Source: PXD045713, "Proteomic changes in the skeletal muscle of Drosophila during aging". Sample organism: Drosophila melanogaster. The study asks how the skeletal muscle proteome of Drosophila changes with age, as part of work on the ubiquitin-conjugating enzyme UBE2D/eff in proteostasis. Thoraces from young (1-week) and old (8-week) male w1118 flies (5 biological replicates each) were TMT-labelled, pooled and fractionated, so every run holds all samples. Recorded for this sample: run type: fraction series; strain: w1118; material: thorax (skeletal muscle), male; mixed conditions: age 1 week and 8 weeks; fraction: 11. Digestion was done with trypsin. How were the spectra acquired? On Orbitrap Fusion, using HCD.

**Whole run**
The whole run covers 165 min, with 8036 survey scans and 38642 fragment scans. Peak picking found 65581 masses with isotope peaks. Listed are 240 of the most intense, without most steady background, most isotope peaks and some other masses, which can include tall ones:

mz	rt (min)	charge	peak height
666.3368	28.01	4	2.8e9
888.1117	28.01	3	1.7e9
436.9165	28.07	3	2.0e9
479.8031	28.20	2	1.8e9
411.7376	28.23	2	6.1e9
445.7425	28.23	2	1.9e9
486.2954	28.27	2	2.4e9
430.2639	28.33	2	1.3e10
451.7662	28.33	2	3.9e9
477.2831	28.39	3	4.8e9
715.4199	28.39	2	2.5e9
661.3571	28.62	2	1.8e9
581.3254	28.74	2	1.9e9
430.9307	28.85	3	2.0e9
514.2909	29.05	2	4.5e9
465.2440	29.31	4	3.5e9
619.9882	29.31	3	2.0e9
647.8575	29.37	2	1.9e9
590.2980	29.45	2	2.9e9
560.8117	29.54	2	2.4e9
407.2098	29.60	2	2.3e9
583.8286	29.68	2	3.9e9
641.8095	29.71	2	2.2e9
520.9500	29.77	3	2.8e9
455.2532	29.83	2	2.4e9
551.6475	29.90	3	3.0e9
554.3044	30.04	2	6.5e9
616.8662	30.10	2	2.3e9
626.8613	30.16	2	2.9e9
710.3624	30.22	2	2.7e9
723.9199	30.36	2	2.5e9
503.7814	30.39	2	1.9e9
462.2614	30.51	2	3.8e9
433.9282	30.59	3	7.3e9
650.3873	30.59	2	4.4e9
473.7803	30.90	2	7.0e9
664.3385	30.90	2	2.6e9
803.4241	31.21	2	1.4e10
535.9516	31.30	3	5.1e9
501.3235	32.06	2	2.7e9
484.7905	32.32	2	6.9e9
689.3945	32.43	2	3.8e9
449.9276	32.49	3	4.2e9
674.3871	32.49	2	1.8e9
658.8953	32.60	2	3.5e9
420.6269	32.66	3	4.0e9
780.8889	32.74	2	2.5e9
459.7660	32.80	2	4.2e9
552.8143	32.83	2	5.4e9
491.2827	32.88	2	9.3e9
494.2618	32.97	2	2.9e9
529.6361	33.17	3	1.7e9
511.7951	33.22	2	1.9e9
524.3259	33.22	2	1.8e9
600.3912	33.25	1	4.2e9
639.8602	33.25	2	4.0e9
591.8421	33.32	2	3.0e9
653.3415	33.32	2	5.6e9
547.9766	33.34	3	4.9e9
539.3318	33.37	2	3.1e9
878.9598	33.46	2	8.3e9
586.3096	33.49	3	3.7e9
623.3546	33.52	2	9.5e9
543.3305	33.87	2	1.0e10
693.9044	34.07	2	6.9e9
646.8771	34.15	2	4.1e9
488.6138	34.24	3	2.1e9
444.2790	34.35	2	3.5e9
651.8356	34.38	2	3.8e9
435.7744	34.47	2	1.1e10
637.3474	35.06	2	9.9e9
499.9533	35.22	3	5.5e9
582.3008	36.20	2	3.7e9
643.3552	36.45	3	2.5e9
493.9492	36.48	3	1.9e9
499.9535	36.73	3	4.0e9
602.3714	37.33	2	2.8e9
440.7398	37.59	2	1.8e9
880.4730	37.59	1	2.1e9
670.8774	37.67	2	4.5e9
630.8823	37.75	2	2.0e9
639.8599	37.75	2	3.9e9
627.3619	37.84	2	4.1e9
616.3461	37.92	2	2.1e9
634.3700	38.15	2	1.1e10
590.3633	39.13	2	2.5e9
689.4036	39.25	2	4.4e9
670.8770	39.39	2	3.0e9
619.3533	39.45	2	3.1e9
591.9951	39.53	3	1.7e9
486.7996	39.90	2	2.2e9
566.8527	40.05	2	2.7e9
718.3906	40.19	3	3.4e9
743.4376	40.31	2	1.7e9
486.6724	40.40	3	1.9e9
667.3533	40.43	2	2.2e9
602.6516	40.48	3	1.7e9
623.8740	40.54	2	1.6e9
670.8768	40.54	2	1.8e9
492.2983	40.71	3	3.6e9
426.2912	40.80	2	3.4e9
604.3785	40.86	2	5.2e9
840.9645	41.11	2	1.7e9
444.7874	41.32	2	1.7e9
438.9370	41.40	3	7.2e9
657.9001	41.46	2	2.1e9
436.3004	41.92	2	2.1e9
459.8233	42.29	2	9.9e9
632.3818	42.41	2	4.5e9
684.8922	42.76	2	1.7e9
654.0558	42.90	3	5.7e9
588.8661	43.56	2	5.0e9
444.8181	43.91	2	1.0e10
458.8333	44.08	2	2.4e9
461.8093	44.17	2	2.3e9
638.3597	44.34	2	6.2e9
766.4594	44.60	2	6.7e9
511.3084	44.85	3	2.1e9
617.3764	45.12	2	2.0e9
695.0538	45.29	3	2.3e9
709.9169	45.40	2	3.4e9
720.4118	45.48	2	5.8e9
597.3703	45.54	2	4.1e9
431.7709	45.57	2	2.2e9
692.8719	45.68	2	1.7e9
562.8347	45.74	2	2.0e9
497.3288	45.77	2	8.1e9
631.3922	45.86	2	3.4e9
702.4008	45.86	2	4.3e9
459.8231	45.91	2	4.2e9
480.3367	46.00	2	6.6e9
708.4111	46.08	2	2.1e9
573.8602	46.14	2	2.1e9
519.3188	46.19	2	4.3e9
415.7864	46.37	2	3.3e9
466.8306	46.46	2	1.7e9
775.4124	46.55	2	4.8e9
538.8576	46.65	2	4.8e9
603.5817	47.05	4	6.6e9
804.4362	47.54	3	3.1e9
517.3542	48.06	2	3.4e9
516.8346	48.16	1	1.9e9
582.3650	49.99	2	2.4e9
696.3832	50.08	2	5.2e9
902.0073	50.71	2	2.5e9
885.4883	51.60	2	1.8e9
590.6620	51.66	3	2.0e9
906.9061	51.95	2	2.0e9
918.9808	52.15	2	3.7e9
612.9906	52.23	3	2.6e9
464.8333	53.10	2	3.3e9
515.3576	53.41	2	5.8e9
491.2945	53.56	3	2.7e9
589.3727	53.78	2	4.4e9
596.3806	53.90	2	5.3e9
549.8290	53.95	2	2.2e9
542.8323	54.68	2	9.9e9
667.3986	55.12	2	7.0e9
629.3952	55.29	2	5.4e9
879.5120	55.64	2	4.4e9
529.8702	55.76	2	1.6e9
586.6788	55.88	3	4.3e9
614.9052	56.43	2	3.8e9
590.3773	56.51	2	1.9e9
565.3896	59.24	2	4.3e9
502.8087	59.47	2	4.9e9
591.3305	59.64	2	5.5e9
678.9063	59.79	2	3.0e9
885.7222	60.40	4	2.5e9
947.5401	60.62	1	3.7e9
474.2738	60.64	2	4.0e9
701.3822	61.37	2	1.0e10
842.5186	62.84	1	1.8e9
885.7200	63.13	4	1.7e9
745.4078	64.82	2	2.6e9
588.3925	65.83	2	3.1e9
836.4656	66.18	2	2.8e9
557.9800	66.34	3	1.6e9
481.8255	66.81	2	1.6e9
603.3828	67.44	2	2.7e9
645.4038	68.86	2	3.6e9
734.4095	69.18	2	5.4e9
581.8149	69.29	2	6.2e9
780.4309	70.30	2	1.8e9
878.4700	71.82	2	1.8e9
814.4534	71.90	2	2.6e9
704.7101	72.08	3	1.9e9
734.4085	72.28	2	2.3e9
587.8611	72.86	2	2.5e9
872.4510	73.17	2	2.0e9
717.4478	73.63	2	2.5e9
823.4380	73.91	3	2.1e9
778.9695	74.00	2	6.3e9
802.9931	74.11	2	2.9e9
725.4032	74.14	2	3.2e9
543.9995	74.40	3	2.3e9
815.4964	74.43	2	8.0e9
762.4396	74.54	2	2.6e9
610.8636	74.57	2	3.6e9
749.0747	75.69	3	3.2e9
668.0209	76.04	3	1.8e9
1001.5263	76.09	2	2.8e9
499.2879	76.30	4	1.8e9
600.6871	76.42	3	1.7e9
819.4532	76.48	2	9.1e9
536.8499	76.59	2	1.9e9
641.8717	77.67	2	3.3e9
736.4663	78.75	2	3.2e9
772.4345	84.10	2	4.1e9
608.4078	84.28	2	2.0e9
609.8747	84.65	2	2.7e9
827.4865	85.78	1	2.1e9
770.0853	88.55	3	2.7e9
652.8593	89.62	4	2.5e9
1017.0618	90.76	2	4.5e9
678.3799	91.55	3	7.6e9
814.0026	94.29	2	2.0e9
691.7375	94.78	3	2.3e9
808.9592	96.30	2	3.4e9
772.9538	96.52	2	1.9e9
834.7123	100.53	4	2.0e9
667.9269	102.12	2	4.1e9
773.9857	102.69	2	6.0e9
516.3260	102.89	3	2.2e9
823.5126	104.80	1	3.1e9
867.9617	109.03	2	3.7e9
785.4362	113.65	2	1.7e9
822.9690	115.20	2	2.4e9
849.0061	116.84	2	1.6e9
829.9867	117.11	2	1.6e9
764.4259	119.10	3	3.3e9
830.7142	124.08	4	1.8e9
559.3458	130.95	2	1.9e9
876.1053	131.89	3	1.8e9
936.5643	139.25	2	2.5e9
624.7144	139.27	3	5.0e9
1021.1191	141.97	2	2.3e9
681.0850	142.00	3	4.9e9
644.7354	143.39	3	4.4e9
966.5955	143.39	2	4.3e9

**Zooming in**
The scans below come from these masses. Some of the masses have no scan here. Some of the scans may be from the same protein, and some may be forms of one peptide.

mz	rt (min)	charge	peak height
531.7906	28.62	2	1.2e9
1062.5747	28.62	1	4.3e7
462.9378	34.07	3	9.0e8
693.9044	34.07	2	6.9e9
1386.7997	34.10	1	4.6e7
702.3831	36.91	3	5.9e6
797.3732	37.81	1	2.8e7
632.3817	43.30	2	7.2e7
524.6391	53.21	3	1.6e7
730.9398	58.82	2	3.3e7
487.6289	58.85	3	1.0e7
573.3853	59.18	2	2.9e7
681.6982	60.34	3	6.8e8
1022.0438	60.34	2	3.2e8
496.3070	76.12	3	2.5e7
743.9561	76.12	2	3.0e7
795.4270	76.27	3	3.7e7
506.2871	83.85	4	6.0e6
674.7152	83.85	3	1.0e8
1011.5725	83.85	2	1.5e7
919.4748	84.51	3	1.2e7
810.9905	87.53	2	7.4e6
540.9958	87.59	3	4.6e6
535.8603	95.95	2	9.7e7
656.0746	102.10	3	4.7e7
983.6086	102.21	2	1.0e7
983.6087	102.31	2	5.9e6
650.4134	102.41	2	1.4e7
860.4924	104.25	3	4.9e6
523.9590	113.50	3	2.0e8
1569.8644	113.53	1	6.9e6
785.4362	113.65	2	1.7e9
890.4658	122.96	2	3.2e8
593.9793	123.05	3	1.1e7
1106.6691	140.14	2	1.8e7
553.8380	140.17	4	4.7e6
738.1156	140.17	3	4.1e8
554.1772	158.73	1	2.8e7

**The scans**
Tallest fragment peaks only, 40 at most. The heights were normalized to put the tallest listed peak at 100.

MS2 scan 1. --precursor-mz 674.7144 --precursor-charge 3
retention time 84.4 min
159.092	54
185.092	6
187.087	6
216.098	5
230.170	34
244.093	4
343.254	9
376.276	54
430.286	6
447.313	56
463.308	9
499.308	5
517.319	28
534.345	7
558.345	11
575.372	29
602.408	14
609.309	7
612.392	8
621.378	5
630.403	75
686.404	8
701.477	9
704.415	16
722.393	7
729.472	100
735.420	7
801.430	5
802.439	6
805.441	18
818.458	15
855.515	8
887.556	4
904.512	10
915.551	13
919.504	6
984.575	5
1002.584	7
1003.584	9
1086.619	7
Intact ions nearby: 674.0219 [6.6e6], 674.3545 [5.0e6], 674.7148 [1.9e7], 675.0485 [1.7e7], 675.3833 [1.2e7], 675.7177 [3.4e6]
Explained peaks: 159.092 is immonium W, 216.098 is int. TN, 230.170 is whole tag, 244.093 is int. NE, 343.254 is b1, 376.276 is y1, 430.286 is b2, 447.313 is y2, 499.308 is b3-18, 517.319 is b3, 558.345 is y3-17, 575.372 is y3, 602.408 is a4, 612.392 is b4-18, 630.403 is b4, 686.404 is y4-18, 701.477 is a5, 704.415 is y4, 729.472 is b5, 801.430 is y5-17, 818.458 is y5, 887.556 is a6, 915.551 is b6, 919.504 is y6, 984.575 is b7-18, 1002.584 is b7
Possible peptides:
1. [TMT6plex]-LSSLVWSTTNEQAK[TMT6plex], 0.99
From: Ubiquinone biosynthesis monooxygenase COQ6, mitochondrial (Coq6, Q9VMQ5)

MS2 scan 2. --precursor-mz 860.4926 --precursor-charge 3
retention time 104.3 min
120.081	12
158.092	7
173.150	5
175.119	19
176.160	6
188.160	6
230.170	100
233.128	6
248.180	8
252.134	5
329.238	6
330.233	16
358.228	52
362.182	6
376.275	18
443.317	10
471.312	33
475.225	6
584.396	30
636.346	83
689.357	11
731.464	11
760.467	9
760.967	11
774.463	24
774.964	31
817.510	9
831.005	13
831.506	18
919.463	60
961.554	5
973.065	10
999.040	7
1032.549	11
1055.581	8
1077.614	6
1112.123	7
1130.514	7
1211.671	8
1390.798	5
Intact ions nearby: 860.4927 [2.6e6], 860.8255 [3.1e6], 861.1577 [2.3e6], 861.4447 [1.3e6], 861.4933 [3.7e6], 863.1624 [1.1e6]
Explained peaks: 120.081 is immonium F, 158.092 is y1-17, 175.119 is y1, 230.170 is whole tag, 330.233 is a1, 358.228 is b1, 362.182 is y3-17, 443.317 is a2, 471.312 is b2, 584.396 is b3, 636.346 is y6, 731.464 is b4, 774.463 is b9^2, 774.964 is b9^2 isotope, 831.005 is b10^2, 831.506 is b10^2 isotope, 919.463 is y9, 961.554 is b6, 1032.549 is y10
Possible peptides:
1. [TMT6plex]-QILFETTQK[TMT6plex]IPADGSLFGR, 0.99
From: Apolipophorins (apolpp, Q9V496)

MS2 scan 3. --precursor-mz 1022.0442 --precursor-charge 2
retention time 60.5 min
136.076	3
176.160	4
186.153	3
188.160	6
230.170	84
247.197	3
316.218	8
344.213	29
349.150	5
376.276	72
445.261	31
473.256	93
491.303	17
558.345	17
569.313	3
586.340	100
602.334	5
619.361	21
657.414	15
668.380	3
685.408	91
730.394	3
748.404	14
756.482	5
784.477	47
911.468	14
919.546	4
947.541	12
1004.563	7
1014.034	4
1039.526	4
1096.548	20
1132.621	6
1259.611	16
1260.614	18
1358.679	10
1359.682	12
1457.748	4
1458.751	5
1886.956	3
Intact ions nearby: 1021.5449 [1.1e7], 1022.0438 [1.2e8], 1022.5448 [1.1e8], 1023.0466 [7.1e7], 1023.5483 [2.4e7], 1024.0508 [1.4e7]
Explained peaks: 136.076 is immonium Y, 230.170 is whole tag, 316.218 is a1, 344.213 is b1, 349.150 is int. YGQ, 376.276 is y1, 445.261 is a2, 473.256 is b2, 491.303 is y2, 558.345 is a3, 569.313 is b3-17, 586.340 is b3, 602.334 is y3-17, 619.361 is y3, 657.414 is a4, 668.380 is b4-17, 685.408 is b4, 730.394 is y4-18, 748.404 is y4, 756.482 is a5, 784.477 is b5, 911.468 is y5, 919.546 is a6, 947.541 is b6, 1004.563 is b7, 1039.526 is y6, 1096.548 is y7, 1132.621 is b8, 1259.611 is y8, 1260.614 is y8 isotope, 1358.679 is y9, 1359.682 is y9 isotope, 1457.748 is y10, 1458.751 is y10 isotope
Possible peptides:
1. [TMT6plex]-NELVVYGQYEQDK[TMT6plex], 0.99
From: Apolipophorins (apolpp, Q9V496)

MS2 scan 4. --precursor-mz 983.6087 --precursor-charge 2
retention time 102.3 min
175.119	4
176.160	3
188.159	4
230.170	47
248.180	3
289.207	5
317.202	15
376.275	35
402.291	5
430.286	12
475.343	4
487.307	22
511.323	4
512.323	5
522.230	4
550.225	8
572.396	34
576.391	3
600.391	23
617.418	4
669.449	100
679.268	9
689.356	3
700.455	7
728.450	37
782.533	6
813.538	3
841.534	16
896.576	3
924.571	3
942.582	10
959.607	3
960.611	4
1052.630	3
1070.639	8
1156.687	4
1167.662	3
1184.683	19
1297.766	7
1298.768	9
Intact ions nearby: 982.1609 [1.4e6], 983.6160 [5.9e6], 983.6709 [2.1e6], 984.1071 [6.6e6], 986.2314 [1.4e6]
Explained peaks: 230.170 is whole tag, 289.207 is a1, 317.202 is b1, 376.275 is y1, 402.291 is a2, 430.286 is b2, 475.343 is y2, 487.307 is b3, 572.396 is y3, 600.391 is b4, 669.449 is y4, 700.455 is a5, 728.450 is b5, 782.533 is y5, 813.538 is a6, 841.534 is b6, 896.576 is y6, 924.571 is b7-18, 942.582 is b7, 1052.630 is b8-18, 1070.639 is b8, 1156.687 is a9, 1167.662 is b9-17, 1184.683 is b9, 1297.766 is b10, 1298.768 is b10 isotope
Possible peptides:
1. [TMT6plex]-SLGLQLTQNLPPVK[TMT6plex], 0.99
From: Ubiquinone biosynthesis monooxygenase COQ6, mitochondrial (Coq6, Q9VMQ5)

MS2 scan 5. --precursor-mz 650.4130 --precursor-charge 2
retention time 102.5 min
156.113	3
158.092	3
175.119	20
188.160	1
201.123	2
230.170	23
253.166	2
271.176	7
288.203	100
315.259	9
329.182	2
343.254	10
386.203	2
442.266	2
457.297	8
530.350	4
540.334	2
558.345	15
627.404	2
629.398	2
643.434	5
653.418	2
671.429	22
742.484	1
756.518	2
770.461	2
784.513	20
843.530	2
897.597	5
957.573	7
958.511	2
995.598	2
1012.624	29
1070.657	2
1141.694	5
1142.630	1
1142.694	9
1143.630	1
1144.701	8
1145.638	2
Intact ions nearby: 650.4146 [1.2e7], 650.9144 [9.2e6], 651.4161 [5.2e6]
Explained peaks: 158.092 is y1-17, 175.119 is y1, 230.170 is whole tag, 271.176 is y2-17, 288.203 is y2, 315.259 is a1, 329.182 is int. NTL, 343.254 is b1, 386.203 is y3-17, 442.266 is int. NTLL, 457.297 is b2, 530.350 is a3, 540.334 is b3-18, 558.345 is b3, 629.398 is y5, 643.434 is a4, 653.418 is b4-18, 671.429 is b4, 742.484 is y6, 756.518 is a5, 784.513 is b5, 843.530 is y7, 897.597 is b6, 957.573 is y8, 995.598 is b7-17, 1012.624 is b7
Possible peptides:
1. [TMT6plex]-INTLLIDIR, 0.99
From: E3 UFM1-protein ligase 1 homolog (Ufl1, Q9VI55)

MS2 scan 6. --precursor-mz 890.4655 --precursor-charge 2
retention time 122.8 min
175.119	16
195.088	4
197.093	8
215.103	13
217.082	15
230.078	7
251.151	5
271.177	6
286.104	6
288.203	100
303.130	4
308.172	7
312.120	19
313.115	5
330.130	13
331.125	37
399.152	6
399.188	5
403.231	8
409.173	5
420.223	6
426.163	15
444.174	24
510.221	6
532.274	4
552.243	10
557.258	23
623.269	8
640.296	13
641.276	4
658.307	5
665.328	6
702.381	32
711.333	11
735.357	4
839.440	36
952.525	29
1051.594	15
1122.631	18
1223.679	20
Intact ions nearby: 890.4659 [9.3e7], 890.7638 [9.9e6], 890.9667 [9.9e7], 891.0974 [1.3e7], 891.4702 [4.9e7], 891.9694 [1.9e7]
Explained peaks: 175.119 is y1, 195.088 is int. HG, 197.093 is b2-18, 215.103 is b2, 217.082 is int. TD, 230.078 is int. DN, 251.151 is int. LH, 271.177 is y2-17, 288.203 is y2, 308.172 is int. LHG, 312.120 is b3-18, 313.115 is int. TDN-18, 330.130 is b3, 331.125 is int. TDN, 403.231 is y3, 426.163 is b4-18, 444.174 is b4, 532.274 is y4, 557.258 is b5, 640.296 is b6-18, 641.276 is b6-17, 658.307 is b6, 702.381 is y6, 711.333 is b7-18, 839.440 is y7, 952.525 is y8, 1051.594 is y9, 1122.631 is y10, 1223.679 is y11
Possible peptides:
1. [Acetyl]-ATDNLTAVLHGIEDLR, 0.99
From: Sorbitol dehydrogenase (Sord2, O96299)

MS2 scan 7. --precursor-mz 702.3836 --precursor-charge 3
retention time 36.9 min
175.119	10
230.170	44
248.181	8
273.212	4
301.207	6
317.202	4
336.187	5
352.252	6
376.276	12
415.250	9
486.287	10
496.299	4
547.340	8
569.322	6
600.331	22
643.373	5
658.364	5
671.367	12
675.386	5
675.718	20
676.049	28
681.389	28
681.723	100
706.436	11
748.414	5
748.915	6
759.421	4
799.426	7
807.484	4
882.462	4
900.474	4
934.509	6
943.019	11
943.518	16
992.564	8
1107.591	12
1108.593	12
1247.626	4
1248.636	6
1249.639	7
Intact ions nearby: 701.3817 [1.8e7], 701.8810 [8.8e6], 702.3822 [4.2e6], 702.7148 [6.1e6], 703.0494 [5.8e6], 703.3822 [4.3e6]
Explained peaks: 175.119 is y1, 230.170 is whole tag, 273.212 is a1, 301.207 is b1, 415.250 is b2, 486.287 is b3, 496.299 is y4, 600.331 is b4, 643.373 is a5, 671.367 is b5, 706.436 is y6, 799.426 is b6, 807.484 is y7, 882.462 is b7-18, 900.474 is b7, 992.564 is y9
Possible peptides:
1. [TMT6plex]-ANANAQTVNGQTPLHIAR, 0.99
From: Ankyrin 2, isoform U (Ank2, M9MRX4)

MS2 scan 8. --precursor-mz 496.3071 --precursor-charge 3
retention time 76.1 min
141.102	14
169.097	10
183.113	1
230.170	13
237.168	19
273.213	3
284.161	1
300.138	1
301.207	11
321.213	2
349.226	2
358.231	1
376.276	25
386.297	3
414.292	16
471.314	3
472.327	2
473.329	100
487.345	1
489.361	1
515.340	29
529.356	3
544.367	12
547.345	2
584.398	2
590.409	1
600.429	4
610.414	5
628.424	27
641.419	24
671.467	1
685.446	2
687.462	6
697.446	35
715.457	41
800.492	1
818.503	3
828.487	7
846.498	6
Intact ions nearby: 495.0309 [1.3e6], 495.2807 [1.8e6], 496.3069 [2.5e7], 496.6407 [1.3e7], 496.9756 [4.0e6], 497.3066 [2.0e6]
Explained peaks: 141.102 is int. PA-28, 169.097 is int. PA, 230.170 is whole tag, 237.168 is y2^2, 273.213 is a1, 300.138 is int. MPA, 301.207 is b1, 321.213 is y4^2, 376.276 is y1, 386.297 is a2, 414.292 is b2, 473.329 is y2, 487.345 is a3, 515.340 is b3, 544.367 is y3, 600.429 is a4, 610.414 is b4-18, 628.424 is b4, 641.419 is y4, 687.462 is a5, 697.446 is b5-18, 715.457 is b5, 818.503 is a6, 828.487 is b6-18, 846.498 is b6
Possible peptides:
1. [TMT6plex]-AITLSMPAPK[TMT6plex], 0.99
From: Ankyrin 2, isoform U (Ank2, M9MRX4)

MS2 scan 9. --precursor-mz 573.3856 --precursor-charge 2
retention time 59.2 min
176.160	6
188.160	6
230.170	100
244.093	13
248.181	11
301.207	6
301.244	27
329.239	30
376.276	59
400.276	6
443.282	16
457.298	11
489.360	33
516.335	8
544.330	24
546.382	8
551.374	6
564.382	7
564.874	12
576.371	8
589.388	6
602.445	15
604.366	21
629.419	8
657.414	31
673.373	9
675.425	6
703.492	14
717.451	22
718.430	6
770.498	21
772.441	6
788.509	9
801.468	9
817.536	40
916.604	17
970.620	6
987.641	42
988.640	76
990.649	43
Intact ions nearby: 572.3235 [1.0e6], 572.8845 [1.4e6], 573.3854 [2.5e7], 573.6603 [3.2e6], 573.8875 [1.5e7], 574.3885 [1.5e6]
Explained peaks: 230.170 is whole tag, 301.244 is a1, 329.239 is b1, 376.276 is y1, 546.382 is y3, 564.382 is p-18^2, 564.874 is p-17^2, 770.498 is b6, 817.536 is y6
Possible peptides:
1. [TMT6plex]-VSALLGK[TMT6plex], 0.35
2. [TMT6plex]-VVTALGK[TMT6plex], 0.20
3. [TMT6plex]-VAAVSLK[TMT6plex], 0.05
The evidence is split between these peptides.

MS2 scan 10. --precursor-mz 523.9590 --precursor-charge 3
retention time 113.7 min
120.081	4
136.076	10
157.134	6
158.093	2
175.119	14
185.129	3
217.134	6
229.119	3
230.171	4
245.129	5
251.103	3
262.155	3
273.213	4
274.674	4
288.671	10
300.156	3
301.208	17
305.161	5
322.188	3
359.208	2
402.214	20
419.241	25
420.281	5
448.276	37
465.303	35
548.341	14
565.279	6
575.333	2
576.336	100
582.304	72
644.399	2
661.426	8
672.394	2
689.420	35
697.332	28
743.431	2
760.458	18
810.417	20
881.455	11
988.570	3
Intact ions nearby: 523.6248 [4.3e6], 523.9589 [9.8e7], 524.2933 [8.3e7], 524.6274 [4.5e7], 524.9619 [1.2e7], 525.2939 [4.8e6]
Explained peaks: 120.081 is immonium F, 136.076 is immonium Y, 157.134 is int. LA-28, 158.093 is y1-17, 175.119 is y1, 185.129 is int. LA, 217.134 is int. PF-28, 229.119 is int. LD, 230.171 is whole tag, 245.129 is int. PF, 273.213 is a1, 300.156 is int. ALD, 301.208 is b1, 305.161 is y2-17, 322.188 is y2, 402.214 is y3-17, 419.241 is y3, 420.281 is a2, 448.276 is b2, 548.341 is a3, 565.279 is y4-17, 576.336 is b3, 582.304 is y4, 661.426 is a4, 672.394 is b4-17, 689.420 is b4, 697.332 is y5, 743.431 is b5-17, 760.458 is b5, 810.417 is y6, 881.455 is y7, 988.570 is b7
Possible peptides:
1. [TMT6plex]-AFQLALDYPFR, 0.99
From: Apolipophorins (apolpp, Q9V496)

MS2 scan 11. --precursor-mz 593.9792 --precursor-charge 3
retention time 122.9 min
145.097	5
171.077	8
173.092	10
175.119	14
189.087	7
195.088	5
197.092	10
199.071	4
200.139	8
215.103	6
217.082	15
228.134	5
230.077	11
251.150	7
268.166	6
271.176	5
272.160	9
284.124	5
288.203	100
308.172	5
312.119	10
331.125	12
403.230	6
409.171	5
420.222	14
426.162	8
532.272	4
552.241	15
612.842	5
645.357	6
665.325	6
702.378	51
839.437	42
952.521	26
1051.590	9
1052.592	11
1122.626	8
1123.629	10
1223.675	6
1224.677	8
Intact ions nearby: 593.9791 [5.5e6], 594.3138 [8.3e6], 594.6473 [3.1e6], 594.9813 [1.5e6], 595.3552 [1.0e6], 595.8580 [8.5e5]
The same neutral mass as scan 6, at another charge and at about the same time. Shared peaks include scan 6's y3, y4, y6, y7, y8, y9, y10 and y11.
Explained peaks: 145.097 is int. TA-28, 173.092 is int. TA, 175.119 is y1, 189.087 is int. TD-28, 195.088 is int. HG, 197.092 is b2-18, 199.071 is int. TD-18, 200.139 is int. NL-28, 215.103 is b2, 217.082 is int. TD, 228.134 is int. NL, 230.077 is int. DN, 251.150 is int. LH, 271.176 is y2-17, 272.160 is int. TAV, 288.203 is y2, 308.172 is int. LHG, 312.119 is b3-18, 331.125 is int. TDN, 403.230 is y3, 420.222 is y7^2, 426.162 is b4-18, 532.272 is y4, 645.357 is y5, 702.378 is y6, 839.437 is y7, 952.521 is y8, 1051.590 is y9, 1052.592 is y9 isotope, 1122.626 is y10, 1123.629 is y10 isotope, 1223.675 is y11, 1224.677 is y11 isotope
Possible peptides:
1. [Acetyl]-ATDNLTAVLHGIEDLR, 0.99
From: Sorbitol dehydrogenase (Sord2, O96299)

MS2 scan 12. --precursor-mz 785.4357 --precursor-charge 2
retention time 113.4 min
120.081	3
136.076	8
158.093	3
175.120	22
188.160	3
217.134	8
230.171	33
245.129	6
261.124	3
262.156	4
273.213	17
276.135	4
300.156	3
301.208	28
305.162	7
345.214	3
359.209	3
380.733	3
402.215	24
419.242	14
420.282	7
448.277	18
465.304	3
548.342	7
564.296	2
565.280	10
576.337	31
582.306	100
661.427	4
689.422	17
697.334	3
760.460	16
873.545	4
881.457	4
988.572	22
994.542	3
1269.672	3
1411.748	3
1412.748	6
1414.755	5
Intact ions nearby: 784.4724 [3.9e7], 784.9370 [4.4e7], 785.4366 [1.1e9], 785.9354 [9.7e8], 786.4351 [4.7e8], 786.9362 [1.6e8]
Same neutral mass as scan 10, in a different charge state and at about the same time. Recurring here: that scan's b4, b5, b7, y1, y3, y4, y5 and y7.
Explained peaks: 120.081 is immonium F, 136.076 is immonium Y, 158.093 is y1-17, 175.120 is y1, 217.134 is int. PF-28, 230.171 is whole tag, 245.129 is int. PF, 261.124 is int. YP, 273.213 is a1, 276.135 is int. FQ, 300.156 is int. ALD, 301.208 is b1, 305.162 is y2-17, 402.215 is y3-17, 419.242 is y3, 420.282 is a2, 448.277 is b2, 548.342 is a3, 564.296 is y4-18, 565.280 is y4-17, 576.337 is b3, 582.306 is y4, 661.427 is a4, 689.422 is b4, 697.334 is y5, 760.460 is b5, 873.545 is b6, 881.457 is y7, 988.572 is b7, 994.542 is y8, 1269.672 is y10
Possible peptides:
1. [TMT6plex]-AFQLALDYPFR, 0.99
From: Apolipophorins (apolpp, Q9V496)

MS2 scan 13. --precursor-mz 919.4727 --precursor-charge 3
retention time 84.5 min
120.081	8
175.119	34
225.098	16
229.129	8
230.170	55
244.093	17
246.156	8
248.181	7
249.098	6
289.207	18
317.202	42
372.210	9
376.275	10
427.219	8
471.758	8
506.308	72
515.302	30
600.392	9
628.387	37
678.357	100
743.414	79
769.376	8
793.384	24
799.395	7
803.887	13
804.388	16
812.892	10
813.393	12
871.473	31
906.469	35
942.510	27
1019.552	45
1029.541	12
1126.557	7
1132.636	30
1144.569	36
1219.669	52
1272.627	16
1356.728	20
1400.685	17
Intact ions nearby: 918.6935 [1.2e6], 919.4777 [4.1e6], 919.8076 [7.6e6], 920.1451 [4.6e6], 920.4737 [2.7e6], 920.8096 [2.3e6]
Explained peaks: 120.081 is immonium F, 175.119 is y1, 225.098 is int. HS, 229.129 is y2-17, 230.170 is whole tag, 244.093 is int. DQ, 246.156 is y2, 289.207 is a1, 317.202 is b1, 427.219 is int. PTLD, 506.308 is y4, 515.302 is b3, 600.392 is a4, 628.387 is b4, 678.357 is y6, 743.414 is b5, 769.376 is b12^2, 793.384 is y7, 803.887 is b13-18^2, 804.388 is b13-18^2 isotope, 812.892 is b13^2, 813.393 is b13^2 isotope, 871.473 is b6, 906.469 is y8, 942.510 is b7, 1019.552 is y9, 1029.541 is b8, 1126.557 is b9-18, 1132.636 is y10, 1144.569 is b9, 1219.669 is y11, 1272.627 is b10, 1356.728 is y12, 1400.685 is b11
Possible peptides:
1. [TMT6plex]-SPTLDQASDQQHSILLDGDFIAR, 0.99
From: Protein real-time (retm, Q9VMD6)

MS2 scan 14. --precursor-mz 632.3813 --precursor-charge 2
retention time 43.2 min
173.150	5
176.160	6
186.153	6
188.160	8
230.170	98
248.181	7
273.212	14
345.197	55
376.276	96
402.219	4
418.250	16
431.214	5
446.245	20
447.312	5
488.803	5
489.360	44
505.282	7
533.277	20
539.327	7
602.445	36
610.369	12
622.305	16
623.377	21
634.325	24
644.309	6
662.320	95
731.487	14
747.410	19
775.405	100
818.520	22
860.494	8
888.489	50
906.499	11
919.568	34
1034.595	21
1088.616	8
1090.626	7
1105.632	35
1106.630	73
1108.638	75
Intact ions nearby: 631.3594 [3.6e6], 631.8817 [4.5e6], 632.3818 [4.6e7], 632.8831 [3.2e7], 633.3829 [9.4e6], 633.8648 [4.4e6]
Explained peaks: 230.170 is whole tag, 345.197 is b1, 376.276 is y1, 418.250 is a2, 431.214 is int. TSEL, 446.245 is b2, 489.360 is y2, 505.282 is a3, 533.277 is b3, 602.445 is y3, 623.377 is p-18^2, 634.325 is a4, 644.309 is b4-18, 662.320 is b4, 731.487 is y4, 747.410 is a5, 775.405 is b5, 818.520 is y5, 860.494 is a6, 888.489 is b6, 919.568 is y6
Possible peptides:
1. [TMT6plex]-DTSELIK[TMT6plex], 0.99
From: Apolipophorins (apolpp, Q9V496)

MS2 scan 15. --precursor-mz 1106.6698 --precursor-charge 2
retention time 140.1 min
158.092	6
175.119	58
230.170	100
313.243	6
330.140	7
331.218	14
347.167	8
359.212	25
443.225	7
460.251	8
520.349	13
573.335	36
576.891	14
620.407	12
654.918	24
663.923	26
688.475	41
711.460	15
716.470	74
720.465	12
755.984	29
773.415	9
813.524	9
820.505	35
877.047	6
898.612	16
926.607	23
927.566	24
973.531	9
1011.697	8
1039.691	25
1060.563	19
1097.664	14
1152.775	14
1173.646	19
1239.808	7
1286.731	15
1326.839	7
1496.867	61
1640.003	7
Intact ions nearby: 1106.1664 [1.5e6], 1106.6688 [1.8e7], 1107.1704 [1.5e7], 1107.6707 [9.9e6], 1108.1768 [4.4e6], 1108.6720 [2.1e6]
Explained peaks: 158.092 is y1-17, 175.119 is y1, 230.170 is whole tag, 330.140 is y3-17, 331.218 is a1, 347.167 is y3, 359.212 is b1, 443.225 is y4-17, 460.251 is y4, 573.335 is y5, 654.918 is b8-18^2, 663.923 is b8^2, 688.475 is a2, 711.460 is b9-18^2, 716.470 is b2, 720.465 is b9^2, 755.984 is b10^2, 773.415 is y7, 813.524 is b3, 820.505 is b11^2, 877.047 is b12^2, 898.612 is a4, 926.607 is b4, 927.566 is y15^2, 973.531 is y9, 1011.697 is a5, 1039.691 is b5, 1060.563 is y10, 1097.664 is p-18^2, 1152.775 is b6, 1173.646 is y11, 1239.808 is b7, 1286.731 is y12, 1326.839 is b8, 1496.867 is y14, 1640.003 is b11
Possible peptides:
1. [TMT6plex]-EK[TMT6plex]PIIISSIAELLGDR, 0.99
From: Apolipophorins (apolpp, Q9V496)

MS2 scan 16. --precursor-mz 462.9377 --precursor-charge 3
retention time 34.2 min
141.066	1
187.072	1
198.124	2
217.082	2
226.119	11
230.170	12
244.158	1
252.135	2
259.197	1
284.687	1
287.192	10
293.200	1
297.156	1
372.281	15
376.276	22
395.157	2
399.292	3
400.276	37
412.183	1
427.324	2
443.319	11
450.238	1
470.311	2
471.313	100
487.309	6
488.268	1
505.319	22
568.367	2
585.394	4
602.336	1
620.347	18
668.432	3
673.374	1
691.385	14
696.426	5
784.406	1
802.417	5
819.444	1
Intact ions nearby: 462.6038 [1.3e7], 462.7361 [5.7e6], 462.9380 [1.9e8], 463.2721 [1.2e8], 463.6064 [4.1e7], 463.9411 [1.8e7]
Explained peaks: 187.072 is int. AD, 198.124 is int. PQ-28, 226.119 is int. PQ, 230.170 is whole tag, 244.158 is y2-18^2, 259.197 is a1, 287.192 is b1, 297.156 is int. APQ, 372.281 is a2, 376.276 is y1, 400.276 is b2, 412.183 is int. PQAD, 443.319 is a3, 450.238 is y6-17^2, 471.313 is b3, 487.309 is y2-18, 505.319 is y2, 568.367 is b4, 602.336 is y3-18, 620.347 is y3, 668.432 is a5, 673.374 is y4-18, 691.385 is y4, 696.426 is b5, 802.417 is y5-17, 819.444 is y5
Possible peptides:
1. [TMT6plex]-GIAPQADEK[TMT6plex], 0.99
From: Apolipophorins (apolpp, Q9V496)

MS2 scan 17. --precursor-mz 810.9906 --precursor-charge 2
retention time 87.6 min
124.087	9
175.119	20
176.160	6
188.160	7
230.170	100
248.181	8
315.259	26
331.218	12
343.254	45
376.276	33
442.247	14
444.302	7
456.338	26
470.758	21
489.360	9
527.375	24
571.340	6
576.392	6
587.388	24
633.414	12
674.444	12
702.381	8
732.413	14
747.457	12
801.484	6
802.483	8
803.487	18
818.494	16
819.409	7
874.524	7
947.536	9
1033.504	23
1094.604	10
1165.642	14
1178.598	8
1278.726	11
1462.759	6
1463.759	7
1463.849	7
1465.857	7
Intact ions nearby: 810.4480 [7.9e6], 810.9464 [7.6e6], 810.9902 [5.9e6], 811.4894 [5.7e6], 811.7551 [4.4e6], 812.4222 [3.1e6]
Explained peaks: 230.170 is whole tag, 315.259 is a1, 343.254 is b1, 376.276 is y1, 456.338 is b2, 489.360 is y2, 527.375 is b3, 576.392 is y3, 633.414 is y4, 674.444 is b4, 747.457 is y5, 802.483 is p-17^2, 803.487 is b5, 818.494 is y6, 874.524 is b6, 947.536 is y7, 1094.604 is y8, 1165.642 is y9, 1278.726 is y10
Possible peptides:
1. [TMT6plex]-IIAFEANGSLK[TMT6plex], 0.99
From: Apolipophorins (apolpp, Q9V496)

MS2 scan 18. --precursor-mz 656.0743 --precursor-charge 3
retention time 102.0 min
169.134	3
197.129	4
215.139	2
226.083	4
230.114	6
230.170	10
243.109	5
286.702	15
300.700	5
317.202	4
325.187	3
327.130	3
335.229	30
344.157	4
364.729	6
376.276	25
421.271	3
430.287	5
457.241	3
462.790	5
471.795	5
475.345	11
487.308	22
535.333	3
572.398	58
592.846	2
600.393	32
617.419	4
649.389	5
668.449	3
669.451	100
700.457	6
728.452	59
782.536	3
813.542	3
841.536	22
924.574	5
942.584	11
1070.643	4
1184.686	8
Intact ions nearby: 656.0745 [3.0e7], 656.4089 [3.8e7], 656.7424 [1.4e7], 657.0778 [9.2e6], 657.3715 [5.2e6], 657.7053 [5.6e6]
Same neutral mass as scan 4, at another charge and at about the same time. Shared peaks include scan 4's b7, b8, b9, y1, y2, y3, y4 and y5.
Explained peaks: 169.134 is int. PV-28, 197.129 is int. PV, 215.139 is int. LT, 230.114 is int. TQ, 230.170 is whole tag, 243.109 is int. QN, 286.702 is y3^2, 317.202 is b1, 325.187 is int. NLP, 335.229 is y4^2, 344.157 is int. TQN, 376.276 is y1, 430.287 is b2, 457.241 is int. LTQN, 475.345 is y2, 487.308 is b3, 572.398 is y3, 600.393 is b4, 669.451 is y4, 700.457 is a5, 728.452 is b5, 782.536 is y5, 813.542 is a6, 841.536 is b6, 924.574 is b7-18, 942.584 is b7, 1070.643 is b8, 1184.686 is b9
Possible peptides:
1. [TMT6plex]-SLGLQLTQNLPPVK[TMT6plex], 0.99
From: Ubiquinone biosynthesis monooxygenase COQ6, mitochondrial (Coq6, Q9VMQ5)

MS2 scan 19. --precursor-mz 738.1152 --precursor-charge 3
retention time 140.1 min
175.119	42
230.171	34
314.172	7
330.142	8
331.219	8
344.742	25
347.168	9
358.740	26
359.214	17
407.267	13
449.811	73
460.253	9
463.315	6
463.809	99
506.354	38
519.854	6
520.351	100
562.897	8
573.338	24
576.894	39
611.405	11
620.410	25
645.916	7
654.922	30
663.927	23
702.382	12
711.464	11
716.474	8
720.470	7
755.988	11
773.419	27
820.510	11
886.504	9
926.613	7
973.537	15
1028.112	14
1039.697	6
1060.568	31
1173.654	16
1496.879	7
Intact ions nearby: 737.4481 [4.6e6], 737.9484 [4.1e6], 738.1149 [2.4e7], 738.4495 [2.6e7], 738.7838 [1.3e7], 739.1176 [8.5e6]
The same neutral mass as scan 15, in a different charge state and at about the same time. Shared peaks include that scan's y3, y4, y5, y7, y9, y10, y11 and y14.
Explained peaks: 175.119 is y1, 230.171 is whole tag, 314.172 is int. IAE, 330.142 is y3-17, 331.219 is a1, 347.168 is y3, 358.740 is b2^2, 359.214 is b1, 407.267 is b3^2, 460.253 is y4, 463.809 is b4^2, 520.351 is b5^2, 573.338 is y5, 576.894 is b6^2, 611.405 is b7-18^2, 620.410 is b7^2, 654.922 is b8-18^2, 663.927 is b8^2, 702.382 is y6, 711.464 is b9-18^2, 716.474 is b2, 720.470 is b9^2, 755.988 is b10^2, 773.419 is y7, 820.510 is b11^2, 886.504 is y8, 926.613 is b4, 973.537 is y9, 1039.697 is b5, 1060.568 is y10, 1173.654 is y11, 1496.879 is y14
Possible peptides:
1. [TMT6plex]-EK[TMT6plex]PIIISSIAELLGDR, 0.99
From: Apolipophorins (apolpp, Q9V496)

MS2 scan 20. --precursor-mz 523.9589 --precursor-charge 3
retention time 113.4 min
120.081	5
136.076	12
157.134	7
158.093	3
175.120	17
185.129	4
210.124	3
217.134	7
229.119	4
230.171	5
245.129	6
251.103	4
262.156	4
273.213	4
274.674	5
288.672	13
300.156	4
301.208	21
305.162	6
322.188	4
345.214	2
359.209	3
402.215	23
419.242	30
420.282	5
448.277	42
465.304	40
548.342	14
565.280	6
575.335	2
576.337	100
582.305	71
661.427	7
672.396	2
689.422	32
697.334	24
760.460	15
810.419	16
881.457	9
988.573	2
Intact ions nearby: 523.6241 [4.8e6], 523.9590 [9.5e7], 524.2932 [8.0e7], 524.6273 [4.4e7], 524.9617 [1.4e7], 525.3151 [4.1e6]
Same precursor as scan 10 and at about the same time. The peaks in common include scan 10's b7, y1, y2, y3, y4, y5, y6 and y7.
Explained peaks: 120.081 is immonium F, 136.076 is immonium Y, 157.134 is int. LA-28, 158.093 is y1-17, 175.120 is y1, 185.129 is int. LA, 210.124 is y3^2, 217.134 is int. PF-28, 229.119 is int. LD, 230.171 is whole tag, 245.129 is int. PF, 273.213 is a1, 300.156 is int. ALD, 301.208 is b1, 305.162 is y2-17, 322.188 is y2, 402.215 is y3-17, 419.242 is y3, 420.282 is a2, 448.277 is b2, 548.342 is a3, 565.280 is y4-17, 576.337 is b3, 582.305 is y4, 661.427 is a4, 672.396 is b4-17, 689.422 is b4, 697.334 is y5, 760.460 is b5, 810.419 is y6, 881.457 is y7, 988.573 is b7
Possible peptides:
1. [TMT6plex]-AFQLALDYPFR, 0.99
From: Apolipophorins (apolpp, Q9V496)

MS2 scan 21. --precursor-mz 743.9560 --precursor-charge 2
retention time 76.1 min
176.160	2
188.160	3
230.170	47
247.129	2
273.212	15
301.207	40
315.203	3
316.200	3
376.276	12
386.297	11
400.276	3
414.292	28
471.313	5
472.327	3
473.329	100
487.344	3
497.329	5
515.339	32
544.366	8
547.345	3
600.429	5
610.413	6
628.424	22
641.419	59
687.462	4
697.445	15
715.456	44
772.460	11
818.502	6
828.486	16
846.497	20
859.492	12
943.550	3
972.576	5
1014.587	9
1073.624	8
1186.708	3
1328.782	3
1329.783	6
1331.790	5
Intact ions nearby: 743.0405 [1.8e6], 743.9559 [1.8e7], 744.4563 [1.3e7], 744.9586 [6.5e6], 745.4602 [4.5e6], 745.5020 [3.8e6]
Same neutral mass as scan 8, at another charge and at about the same time. Recurring here: scan 8's b3, b4, b5, b6, y1, y2, y3 and y4.
Explained peaks: 230.170 is whole tag, 273.212 is a1, 301.207 is b1, 376.276 is y1, 386.297 is a2, 414.292 is b2, 473.329 is y2, 487.344 is a3, 497.329 is b3-18, 515.339 is b3, 544.366 is y3, 600.429 is a4, 610.413 is b4-18, 628.424 is b4, 641.419 is y4, 687.462 is a5, 697.445 is b5-18, 715.456 is b5, 772.460 is y5, 818.502 is a6, 828.486 is b6-18, 846.497 is b6, 859.492 is y6, 943.550 is b7, 972.576 is y7, 1014.587 is b8, 1073.624 is y8, 1186.708 is y9
Possible peptides:
1. [TMT6plex]-AITLSMPAPK[TMT6plex], 0.99
From: Ankyrin 2, isoform U (Ank2, M9MRX4)

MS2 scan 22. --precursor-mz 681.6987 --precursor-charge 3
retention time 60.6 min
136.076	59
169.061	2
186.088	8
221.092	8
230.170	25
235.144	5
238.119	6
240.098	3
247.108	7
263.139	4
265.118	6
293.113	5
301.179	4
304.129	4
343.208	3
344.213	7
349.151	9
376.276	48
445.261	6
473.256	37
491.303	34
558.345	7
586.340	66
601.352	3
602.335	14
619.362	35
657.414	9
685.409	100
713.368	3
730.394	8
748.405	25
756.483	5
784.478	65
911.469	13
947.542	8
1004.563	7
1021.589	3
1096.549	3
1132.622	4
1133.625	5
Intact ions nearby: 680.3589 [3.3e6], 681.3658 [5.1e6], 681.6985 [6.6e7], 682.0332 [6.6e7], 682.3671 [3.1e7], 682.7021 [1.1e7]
Same neutral mass as scan 3, in a different charge state and at about the same time. Recurring here: scan 3's b7, b8, y1, y2, y3, y4, y5 and y7.
Explained peaks: 136.076 is immonium Y, 186.088 is int. GQ, 221.092 is int. YG, 230.170 is whole tag, 235.144 is int. VY-28, 263.139 is int. VY, 265.118 is int. YE-28, 293.113 is int. YE, 301.179 is y3-18^2, 344.213 is b1, 349.151 is int. YGQ, 376.276 is y1, 445.261 is a2, 473.256 is b2, 491.303 is y2, 558.345 is a3, 586.340 is b3, 601.352 is y3-18, 602.335 is y3-17, 619.362 is y3, 657.414 is a4, 685.409 is b4, 730.394 is y4-18, 748.405 is y4, 756.483 is a5, 784.478 is b5, 911.469 is y5, 947.542 is b6, 1004.563 is b7, 1096.549 is y7, 1132.622 is b8, 1133.625 is b8 isotope
Possible peptides:
1. [TMT6plex]-NELVVYGQYEQDK[TMT6plex], 0.99
From: Apolipophorins (apolpp, Q9V496)

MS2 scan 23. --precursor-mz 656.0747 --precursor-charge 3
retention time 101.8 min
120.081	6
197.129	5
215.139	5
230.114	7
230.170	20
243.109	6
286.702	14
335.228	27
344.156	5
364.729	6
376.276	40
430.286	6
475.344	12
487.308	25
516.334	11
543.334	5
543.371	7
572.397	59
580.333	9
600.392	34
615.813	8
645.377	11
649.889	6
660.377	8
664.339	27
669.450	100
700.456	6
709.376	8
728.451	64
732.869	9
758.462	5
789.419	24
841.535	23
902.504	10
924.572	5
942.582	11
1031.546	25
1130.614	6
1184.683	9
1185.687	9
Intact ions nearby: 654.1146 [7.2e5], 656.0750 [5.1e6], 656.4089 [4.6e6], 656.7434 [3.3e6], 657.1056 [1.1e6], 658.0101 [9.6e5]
Same neutral mass as scan 4, at another charge. Shared peaks include that scan's b5, b6, b7, b9, y1, y2, y3 and y4.
Explained peaks: 197.129 is int. PV, 215.139 is int. LT, 230.114 is int. TQ, 230.170 is whole tag, 243.109 is int. QN, 286.702 is y3^2, 335.228 is y4^2, 344.156 is int. TQN, 376.276 is y1, 430.286 is b2, 475.344 is y2, 487.308 is b3, 572.397 is y3, 600.392 is b4, 669.450 is y4, 700.456 is a5, 728.451 is b5, 841.535 is b6, 924.572 is b7-18, 942.582 is b7, 1184.683 is b9, 1185.687 is b9 isotope
Possible peptides:
1. [TMT6plex]-SLGLQLTQNLPPVK[TMT6plex], 0.99
From: Ubiquinone biosynthesis monooxygenase COQ6, mitochondrial (Coq6, Q9VMQ5)

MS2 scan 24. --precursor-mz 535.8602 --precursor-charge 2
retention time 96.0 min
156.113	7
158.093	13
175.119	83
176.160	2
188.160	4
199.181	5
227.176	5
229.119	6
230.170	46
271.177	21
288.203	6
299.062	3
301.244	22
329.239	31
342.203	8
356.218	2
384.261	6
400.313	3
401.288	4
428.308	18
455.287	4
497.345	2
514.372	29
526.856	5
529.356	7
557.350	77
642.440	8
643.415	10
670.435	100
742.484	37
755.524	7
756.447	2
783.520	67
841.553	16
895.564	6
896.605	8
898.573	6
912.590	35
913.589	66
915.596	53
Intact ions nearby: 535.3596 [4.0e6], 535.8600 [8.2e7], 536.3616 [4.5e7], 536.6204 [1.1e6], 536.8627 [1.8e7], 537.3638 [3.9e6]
Explained peaks: 158.093 is y1-17, 175.119 is y1, 199.181 is int. LL-28, 227.176 is int. LL, 229.119 is int. VE, 230.170 is whole tag, 271.177 is y2-17, 288.203 is y2, 301.244 is a1, 329.239 is b1, 342.203 is int. VEL, 356.218 is int. ELL, 384.261 is y3-17, 400.313 is a2, 401.288 is y3, 428.308 is b2, 455.287 is int. VELL, 497.345 is y4-17, 514.372 is y4, 526.856 is p-18^2, 529.356 is a3, 557.350 is b3, 642.440 is a4, 643.415 is y5, 670.435 is b4, 742.484 is y6, 755.524 is a5, 783.520 is b5, 896.605 is b6
Possible peptides:
1. [TMT6plex]-VVELLLR, 0.99
From: Ankyrin 2, isoform U (Ank2, M9MRX4)

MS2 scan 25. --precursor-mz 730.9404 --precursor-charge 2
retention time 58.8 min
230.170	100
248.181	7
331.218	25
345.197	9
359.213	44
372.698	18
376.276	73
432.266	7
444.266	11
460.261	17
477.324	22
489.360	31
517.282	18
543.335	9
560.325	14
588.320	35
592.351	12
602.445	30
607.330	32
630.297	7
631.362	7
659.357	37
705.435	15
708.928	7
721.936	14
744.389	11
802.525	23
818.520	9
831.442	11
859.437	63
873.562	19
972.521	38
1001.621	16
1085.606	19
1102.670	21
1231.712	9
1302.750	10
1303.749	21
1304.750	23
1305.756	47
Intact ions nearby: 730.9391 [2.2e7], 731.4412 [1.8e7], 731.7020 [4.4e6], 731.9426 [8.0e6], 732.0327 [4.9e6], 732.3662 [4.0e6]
Explained peaks: 230.170 is whole tag, 331.218 is a1, 359.213 is b1, 376.276 is y1, 432.266 is a2, 460.261 is b2, 489.360 is y2, 517.282 is b3, 560.325 is a4, 588.320 is b4, 602.445 is y3, 631.362 is a5, 659.357 is b5, 721.936 is p-18^2, 802.525 is y5, 831.442 is a7, 859.437 is b7, 873.562 is y6, 972.521 is b8, 1001.621 is y8, 1085.606 is b9, 1102.670 is y9
Possible peptides:
1. [TMT6plex]-ETGAAAELLK[TMT6plex], 0.99
From: Large ribosomal subunit protein mL37 (mRpL37, Q9VGW9)
Apparently also in the isolation window: [TMT6plex]-DVYHASQNDLILDTK[TMT6plex] (3+, m/z 730.73): 444.266 is b2, 477.324 is y2, 592.351 is y3, 607.330 is b3, 705.435 is y4, 744.389 is b4, 818.520 is y5

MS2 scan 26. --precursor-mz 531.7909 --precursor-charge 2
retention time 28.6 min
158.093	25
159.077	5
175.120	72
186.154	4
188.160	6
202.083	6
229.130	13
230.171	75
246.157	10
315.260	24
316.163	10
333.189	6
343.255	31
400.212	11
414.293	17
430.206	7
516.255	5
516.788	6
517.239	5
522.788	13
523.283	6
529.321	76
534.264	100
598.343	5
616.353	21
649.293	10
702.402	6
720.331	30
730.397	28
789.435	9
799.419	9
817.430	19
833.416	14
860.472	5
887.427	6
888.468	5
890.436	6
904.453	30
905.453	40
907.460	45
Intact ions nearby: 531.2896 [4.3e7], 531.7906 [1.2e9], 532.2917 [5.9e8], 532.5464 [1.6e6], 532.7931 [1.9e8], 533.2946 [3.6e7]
Explained peaks: 158.093 is y1-17, 159.077 is int. SA, 175.120 is y1, 202.083 is int. SN, 229.130 is y2-17, 230.171 is whole tag, 246.157 is y2, 315.260 is a1, 316.163 is y3-17, 333.189 is y3, 343.255 is b1, 414.293 is b2, 430.206 is y4-17, 516.255 is y5-18, 517.239 is y5-17, 522.788 is p-18^2, 523.283 is p-17^2, 529.321 is b3, 534.264 is y5, 598.343 is b4-18, 616.353 is b4, 649.293 is y6, 702.402 is a5, 720.331 is y7, 730.397 is b5, 789.435 is a6, 799.419 is b6-18, 817.430 is b6, 860.472 is a7, 888.468 is b7
Possible peptides:
1. [TMT6plex]-LADSNSAR, 0.99
From: Apolipophorins (apolpp, Q9V496)

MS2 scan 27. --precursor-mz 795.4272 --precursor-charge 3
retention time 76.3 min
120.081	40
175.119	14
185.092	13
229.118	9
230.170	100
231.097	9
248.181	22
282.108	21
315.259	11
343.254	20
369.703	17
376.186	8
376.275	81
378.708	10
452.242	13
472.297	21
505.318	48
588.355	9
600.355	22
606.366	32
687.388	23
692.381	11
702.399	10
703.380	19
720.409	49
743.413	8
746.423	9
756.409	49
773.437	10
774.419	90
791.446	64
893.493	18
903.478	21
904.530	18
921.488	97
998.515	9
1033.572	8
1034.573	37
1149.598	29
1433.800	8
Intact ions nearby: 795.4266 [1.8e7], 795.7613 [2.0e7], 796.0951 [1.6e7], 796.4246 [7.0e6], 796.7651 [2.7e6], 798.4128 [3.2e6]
Explained peaks: 120.081 is immonium F, 229.118 is int. ID, 230.170 is whole tag, 231.097 is int. TE, 315.259 is a1, 343.254 is b1, 376.186 is int. FID, 376.275 is y1, 472.297 is b2, 505.318 is y2, 588.355 is y3-18, 600.355 is b3, 606.366 is y3, 687.388 is b4, 702.399 is y4-18, 703.380 is y4-17, 720.409 is y4, 746.423 is a5, 756.409 is b5-18, 773.437 is y5-18, 774.419 is b5, 791.446 is y5, 893.493 is a6, 903.478 is b6-18, 904.530 is y6, 921.488 is b6, 1033.572 is y7, 1034.573 is b7, 1149.598 is b8
Possible peptides:
1. [TMT6plex]-IEQSSFIDTTEIANTEK[TMT6plex], 0.99
From: Ankyrin 2, isoform U (Ank2, M9MRX4)

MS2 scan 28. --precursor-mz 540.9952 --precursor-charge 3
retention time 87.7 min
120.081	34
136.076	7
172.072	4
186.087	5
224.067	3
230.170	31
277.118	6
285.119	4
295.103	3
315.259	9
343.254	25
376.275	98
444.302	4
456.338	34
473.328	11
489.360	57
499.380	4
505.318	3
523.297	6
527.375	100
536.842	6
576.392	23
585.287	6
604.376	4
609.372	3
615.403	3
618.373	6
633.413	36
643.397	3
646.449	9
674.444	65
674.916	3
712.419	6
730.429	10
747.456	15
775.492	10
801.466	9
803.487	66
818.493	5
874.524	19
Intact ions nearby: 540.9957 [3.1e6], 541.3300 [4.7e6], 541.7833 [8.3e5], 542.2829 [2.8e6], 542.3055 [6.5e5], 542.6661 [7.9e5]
The same neutral mass as scan 17, at another charge and at about the same time. The peaks in common include scan 17's b5, b6, y1, y2, y3, y4, y5 and y6.
Explained peaks: 120.081 is immonium F, 172.072 is int. NG, 186.087 is int. AN, 230.170 is whole tag, 277.118 is int. FE, 315.259 is a1, 343.254 is b1, 376.275 is y1, 456.338 is b2, 489.360 is y2, 499.380 is a3, 527.375 is b3, 576.392 is y3, 615.403 is y4-18, 633.413 is y4, 646.449 is a4, 674.444 is b4, 730.429 is y5-17, 747.456 is y5, 775.492 is a5, 801.466 is y6-17, 803.487 is b5, 818.493 is y6, 874.524 is b6
Possible peptides:
1. [TMT6plex]-IIAFEANGSLK[TMT6plex], 0.99
From: Apolipophorins (apolpp, Q9V496)

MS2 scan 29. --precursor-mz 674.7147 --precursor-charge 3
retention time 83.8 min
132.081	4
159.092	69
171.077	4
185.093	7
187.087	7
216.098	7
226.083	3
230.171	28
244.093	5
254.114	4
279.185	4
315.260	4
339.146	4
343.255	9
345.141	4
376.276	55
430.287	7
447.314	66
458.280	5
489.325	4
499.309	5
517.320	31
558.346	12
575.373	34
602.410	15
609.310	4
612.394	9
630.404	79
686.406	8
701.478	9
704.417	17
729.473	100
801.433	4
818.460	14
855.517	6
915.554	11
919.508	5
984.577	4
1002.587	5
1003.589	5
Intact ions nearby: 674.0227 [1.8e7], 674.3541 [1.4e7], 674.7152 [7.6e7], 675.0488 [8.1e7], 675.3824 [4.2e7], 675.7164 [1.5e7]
Same precursor as scan 1. Shared peaks include that scan's b6, b7, y1, y2, y3, y4, y5 and y6.
Explained peaks: 159.092 is immonium W, 216.098 is int. TN, 226.083 is int. NE-18, 230.171 is whole tag, 244.093 is int. NE, 315.260 is a1, 343.255 is b1, 345.141 is int. TNE, 376.276 is y1, 430.287 is b2, 447.314 is y2, 489.325 is a3, 499.309 is b3-18, 517.320 is b3, 558.346 is y3-17, 575.373 is y3, 602.410 is a4, 612.394 is b4-18, 630.404 is b4, 686.406 is y4-18, 701.478 is a5, 704.417 is y4, 729.473 is b5, 801.433 is y5-17, 818.460 is y5, 915.554 is b6, 919.508 is y6, 984.577 is b7-18, 1002.587 is b7, 1003.589 is b7 isotope
Possible peptides:
1. [TMT6plex]-LSSLVWSTTNEQAK[TMT6plex], 0.99
From: Ubiquinone biosynthesis monooxygenase COQ6, mitochondrial (Coq6, Q9VMQ5)

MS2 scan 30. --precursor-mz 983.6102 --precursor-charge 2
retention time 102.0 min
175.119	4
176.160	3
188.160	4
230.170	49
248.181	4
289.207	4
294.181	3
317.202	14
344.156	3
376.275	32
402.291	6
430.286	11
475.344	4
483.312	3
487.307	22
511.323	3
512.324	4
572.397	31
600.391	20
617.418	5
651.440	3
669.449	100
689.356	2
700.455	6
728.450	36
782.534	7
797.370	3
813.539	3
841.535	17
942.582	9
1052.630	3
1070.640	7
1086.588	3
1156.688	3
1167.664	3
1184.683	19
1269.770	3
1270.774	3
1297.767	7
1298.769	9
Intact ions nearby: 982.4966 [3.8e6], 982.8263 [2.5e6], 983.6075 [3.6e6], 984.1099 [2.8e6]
Same precursor as scan 4 and at about the same time. Recurring here: scan 4's b8, b9, b10, y1, y2, y3, y4 and y5.
Explained peaks: 230.170 is whole tag, 289.207 is a1, 294.181 is int. PPV, 317.202 is b1, 344.156 is int. TQN, 376.275 is y1, 402.291 is a2, 430.286 is b2, 475.344 is y2, 487.307 is b3, 572.397 is y3, 600.391 is b4, 651.440 is y4-18, 669.449 is y4, 700.455 is a5, 728.450 is b5, 782.534 is y5, 813.539 is a6, 841.535 is b6, 942.582 is b7, 1052.630 is b8-18, 1070.640 is b8, 1156.688 is a9, 1167.664 is b9-17, 1184.683 is b9, 1269.770 is a10, 1270.774 is a10 isotope, 1297.767 is b10, 1298.769 is b10 isotope
Possible peptides:
1. [TMT6plex]-SLGLQLTQNLPPVK[TMT6plex], 0.99
From: Ubiquinone biosynthesis monooxygenase COQ6, mitochondrial (Coq6, Q9VMQ5)

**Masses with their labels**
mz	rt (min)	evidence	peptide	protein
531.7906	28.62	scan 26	[TMT6plex]-LADSNSAR	apolpp
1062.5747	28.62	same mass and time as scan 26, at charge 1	[TMT6plex]-LADSNSAR	apolpp
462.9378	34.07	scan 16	[TMT6plex]-GIAPQADEK[TMT6plex]	apolpp
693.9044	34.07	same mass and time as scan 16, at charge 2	[TMT6plex]-GIAPQADEK[TMT6plex]	apolpp
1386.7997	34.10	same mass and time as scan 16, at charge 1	[TMT6plex]-GIAPQADEK[TMT6plex]	apolpp
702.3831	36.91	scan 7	[TMT6plex]-ANANAQTVNGQTPLHIAR	Ank2
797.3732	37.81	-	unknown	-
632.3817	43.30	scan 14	[TMT6plex]-DTSELIK[TMT6plex]	apolpp
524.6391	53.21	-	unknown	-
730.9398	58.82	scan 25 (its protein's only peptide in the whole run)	[TMT6plex]-ETGAAAELLK[TMT6plex]	mRpL37 (rests on one peptide)
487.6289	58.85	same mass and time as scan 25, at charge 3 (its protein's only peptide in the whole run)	[TMT6plex]-ETGAAAELLK[TMT6plex]	mRpL37 (rests on one peptide)
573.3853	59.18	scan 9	[TMT6plex]-VSALLGK[TMT6plex] (only a guess)	-
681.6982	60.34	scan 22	[TMT6plex]-NELVVYGQYEQDK[TMT6plex]	apolpp
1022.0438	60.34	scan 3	[TMT6plex]-NELVVYGQYEQDK[TMT6plex]	apolpp
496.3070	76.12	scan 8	[TMT6plex]-AITLSMPAPK[TMT6plex]	Ank2
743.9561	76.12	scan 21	[TMT6plex]-AITLSMPAPK[TMT6plex]	Ank2
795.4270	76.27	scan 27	[TMT6plex]-IEQSSFIDTTEIANTEK[TMT6plex]	Ank2
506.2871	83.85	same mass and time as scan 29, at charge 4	[TMT6plex]-LSSLVWSTTNEQAK[TMT6plex]	Coq6
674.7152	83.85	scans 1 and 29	[TMT6plex]-LSSLVWSTTNEQAK[TMT6plex]	Coq6
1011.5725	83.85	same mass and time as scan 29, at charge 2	[TMT6plex]-LSSLVWSTTNEQAK[TMT6plex]	Coq6
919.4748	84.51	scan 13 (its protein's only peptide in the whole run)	[TMT6plex]-SPTLDQASDQQHSILLDGDFIAR	retm (rests on one peptide)
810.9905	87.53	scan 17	[TMT6plex]-IIAFEANGSLK[TMT6plex]	apolpp
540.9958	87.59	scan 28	[TMT6plex]-IIAFEANGSLK[TMT6plex]	apolpp
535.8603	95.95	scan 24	[TMT6plex]-VVELLLR	Ank2
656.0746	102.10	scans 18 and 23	[TMT6plex]-SLGLQLTQNLPPVK[TMT6plex]	Coq6
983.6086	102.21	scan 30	[TMT6plex]-SLGLQLTQNLPPVK[TMT6plex]	Coq6
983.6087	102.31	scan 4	[TMT6plex]-SLGLQLTQNLPPVK[TMT6plex]	Coq6
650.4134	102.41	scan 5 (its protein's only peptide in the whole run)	[TMT6plex]-INTLLIDIR	Ufl1 (rests on one peptide)
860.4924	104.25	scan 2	[TMT6plex]-QILFETTQK[TMT6plex]IPADGSLFGR	apolpp
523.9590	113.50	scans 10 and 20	[TMT6plex]-AFQLALDYPFR	apolpp
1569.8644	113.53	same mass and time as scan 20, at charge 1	[TMT6plex]-AFQLALDYPFR	apolpp
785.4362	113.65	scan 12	[TMT6plex]-AFQLALDYPFR	apolpp
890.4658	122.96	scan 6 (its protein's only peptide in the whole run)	[Acetyl]-ATDNLTAVLHGIEDLR	Sord2 (rests on one peptide)
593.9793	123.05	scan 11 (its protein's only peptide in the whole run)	[Acetyl]-ATDNLTAVLHGIEDLR	Sord2 (rests on one peptide)
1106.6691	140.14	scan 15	[TMT6plex]-EK[TMT6plex]PIIISSIAELLGDR	apolpp
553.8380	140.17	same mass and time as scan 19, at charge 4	[TMT6plex]-EK[TMT6plex]PIIISSIAELLGDR	apolpp
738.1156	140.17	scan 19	[TMT6plex]-EK[TMT6plex]PIIISSIAELLGDR	apolpp
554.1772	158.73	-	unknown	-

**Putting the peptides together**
- Scans 1, 4, 18, 23, 29 and 30: 2 peptides of Ubiquinone biosynthesis monooxygenase COQ6, mitochondrial (Coq6, Q9VMQ5). These scans cover residues 276-289 and 454-467 of its 477 residues.
- Scans 2, 3, 10, 12, 14, 15, 16, 17, 19, 20, 22, 26 and 28: 8 peptides of Apolipophorins (apolpp, Q9V496). These scans cover residues 1061-1073, 1233-1240, 1394-1400, 1508-1518, 1882-1897, 2142-2160 and 3165-3184 of its 3351 residues.
- Scans 7, 8, 21, 24 and 27: 4 peptides of Ankyrin 2, isoform U (Ank2, M9MRX4). These scans cover residues 385-391, 757-774, 1161-1170 and 3005-3021 of its 13559 residues.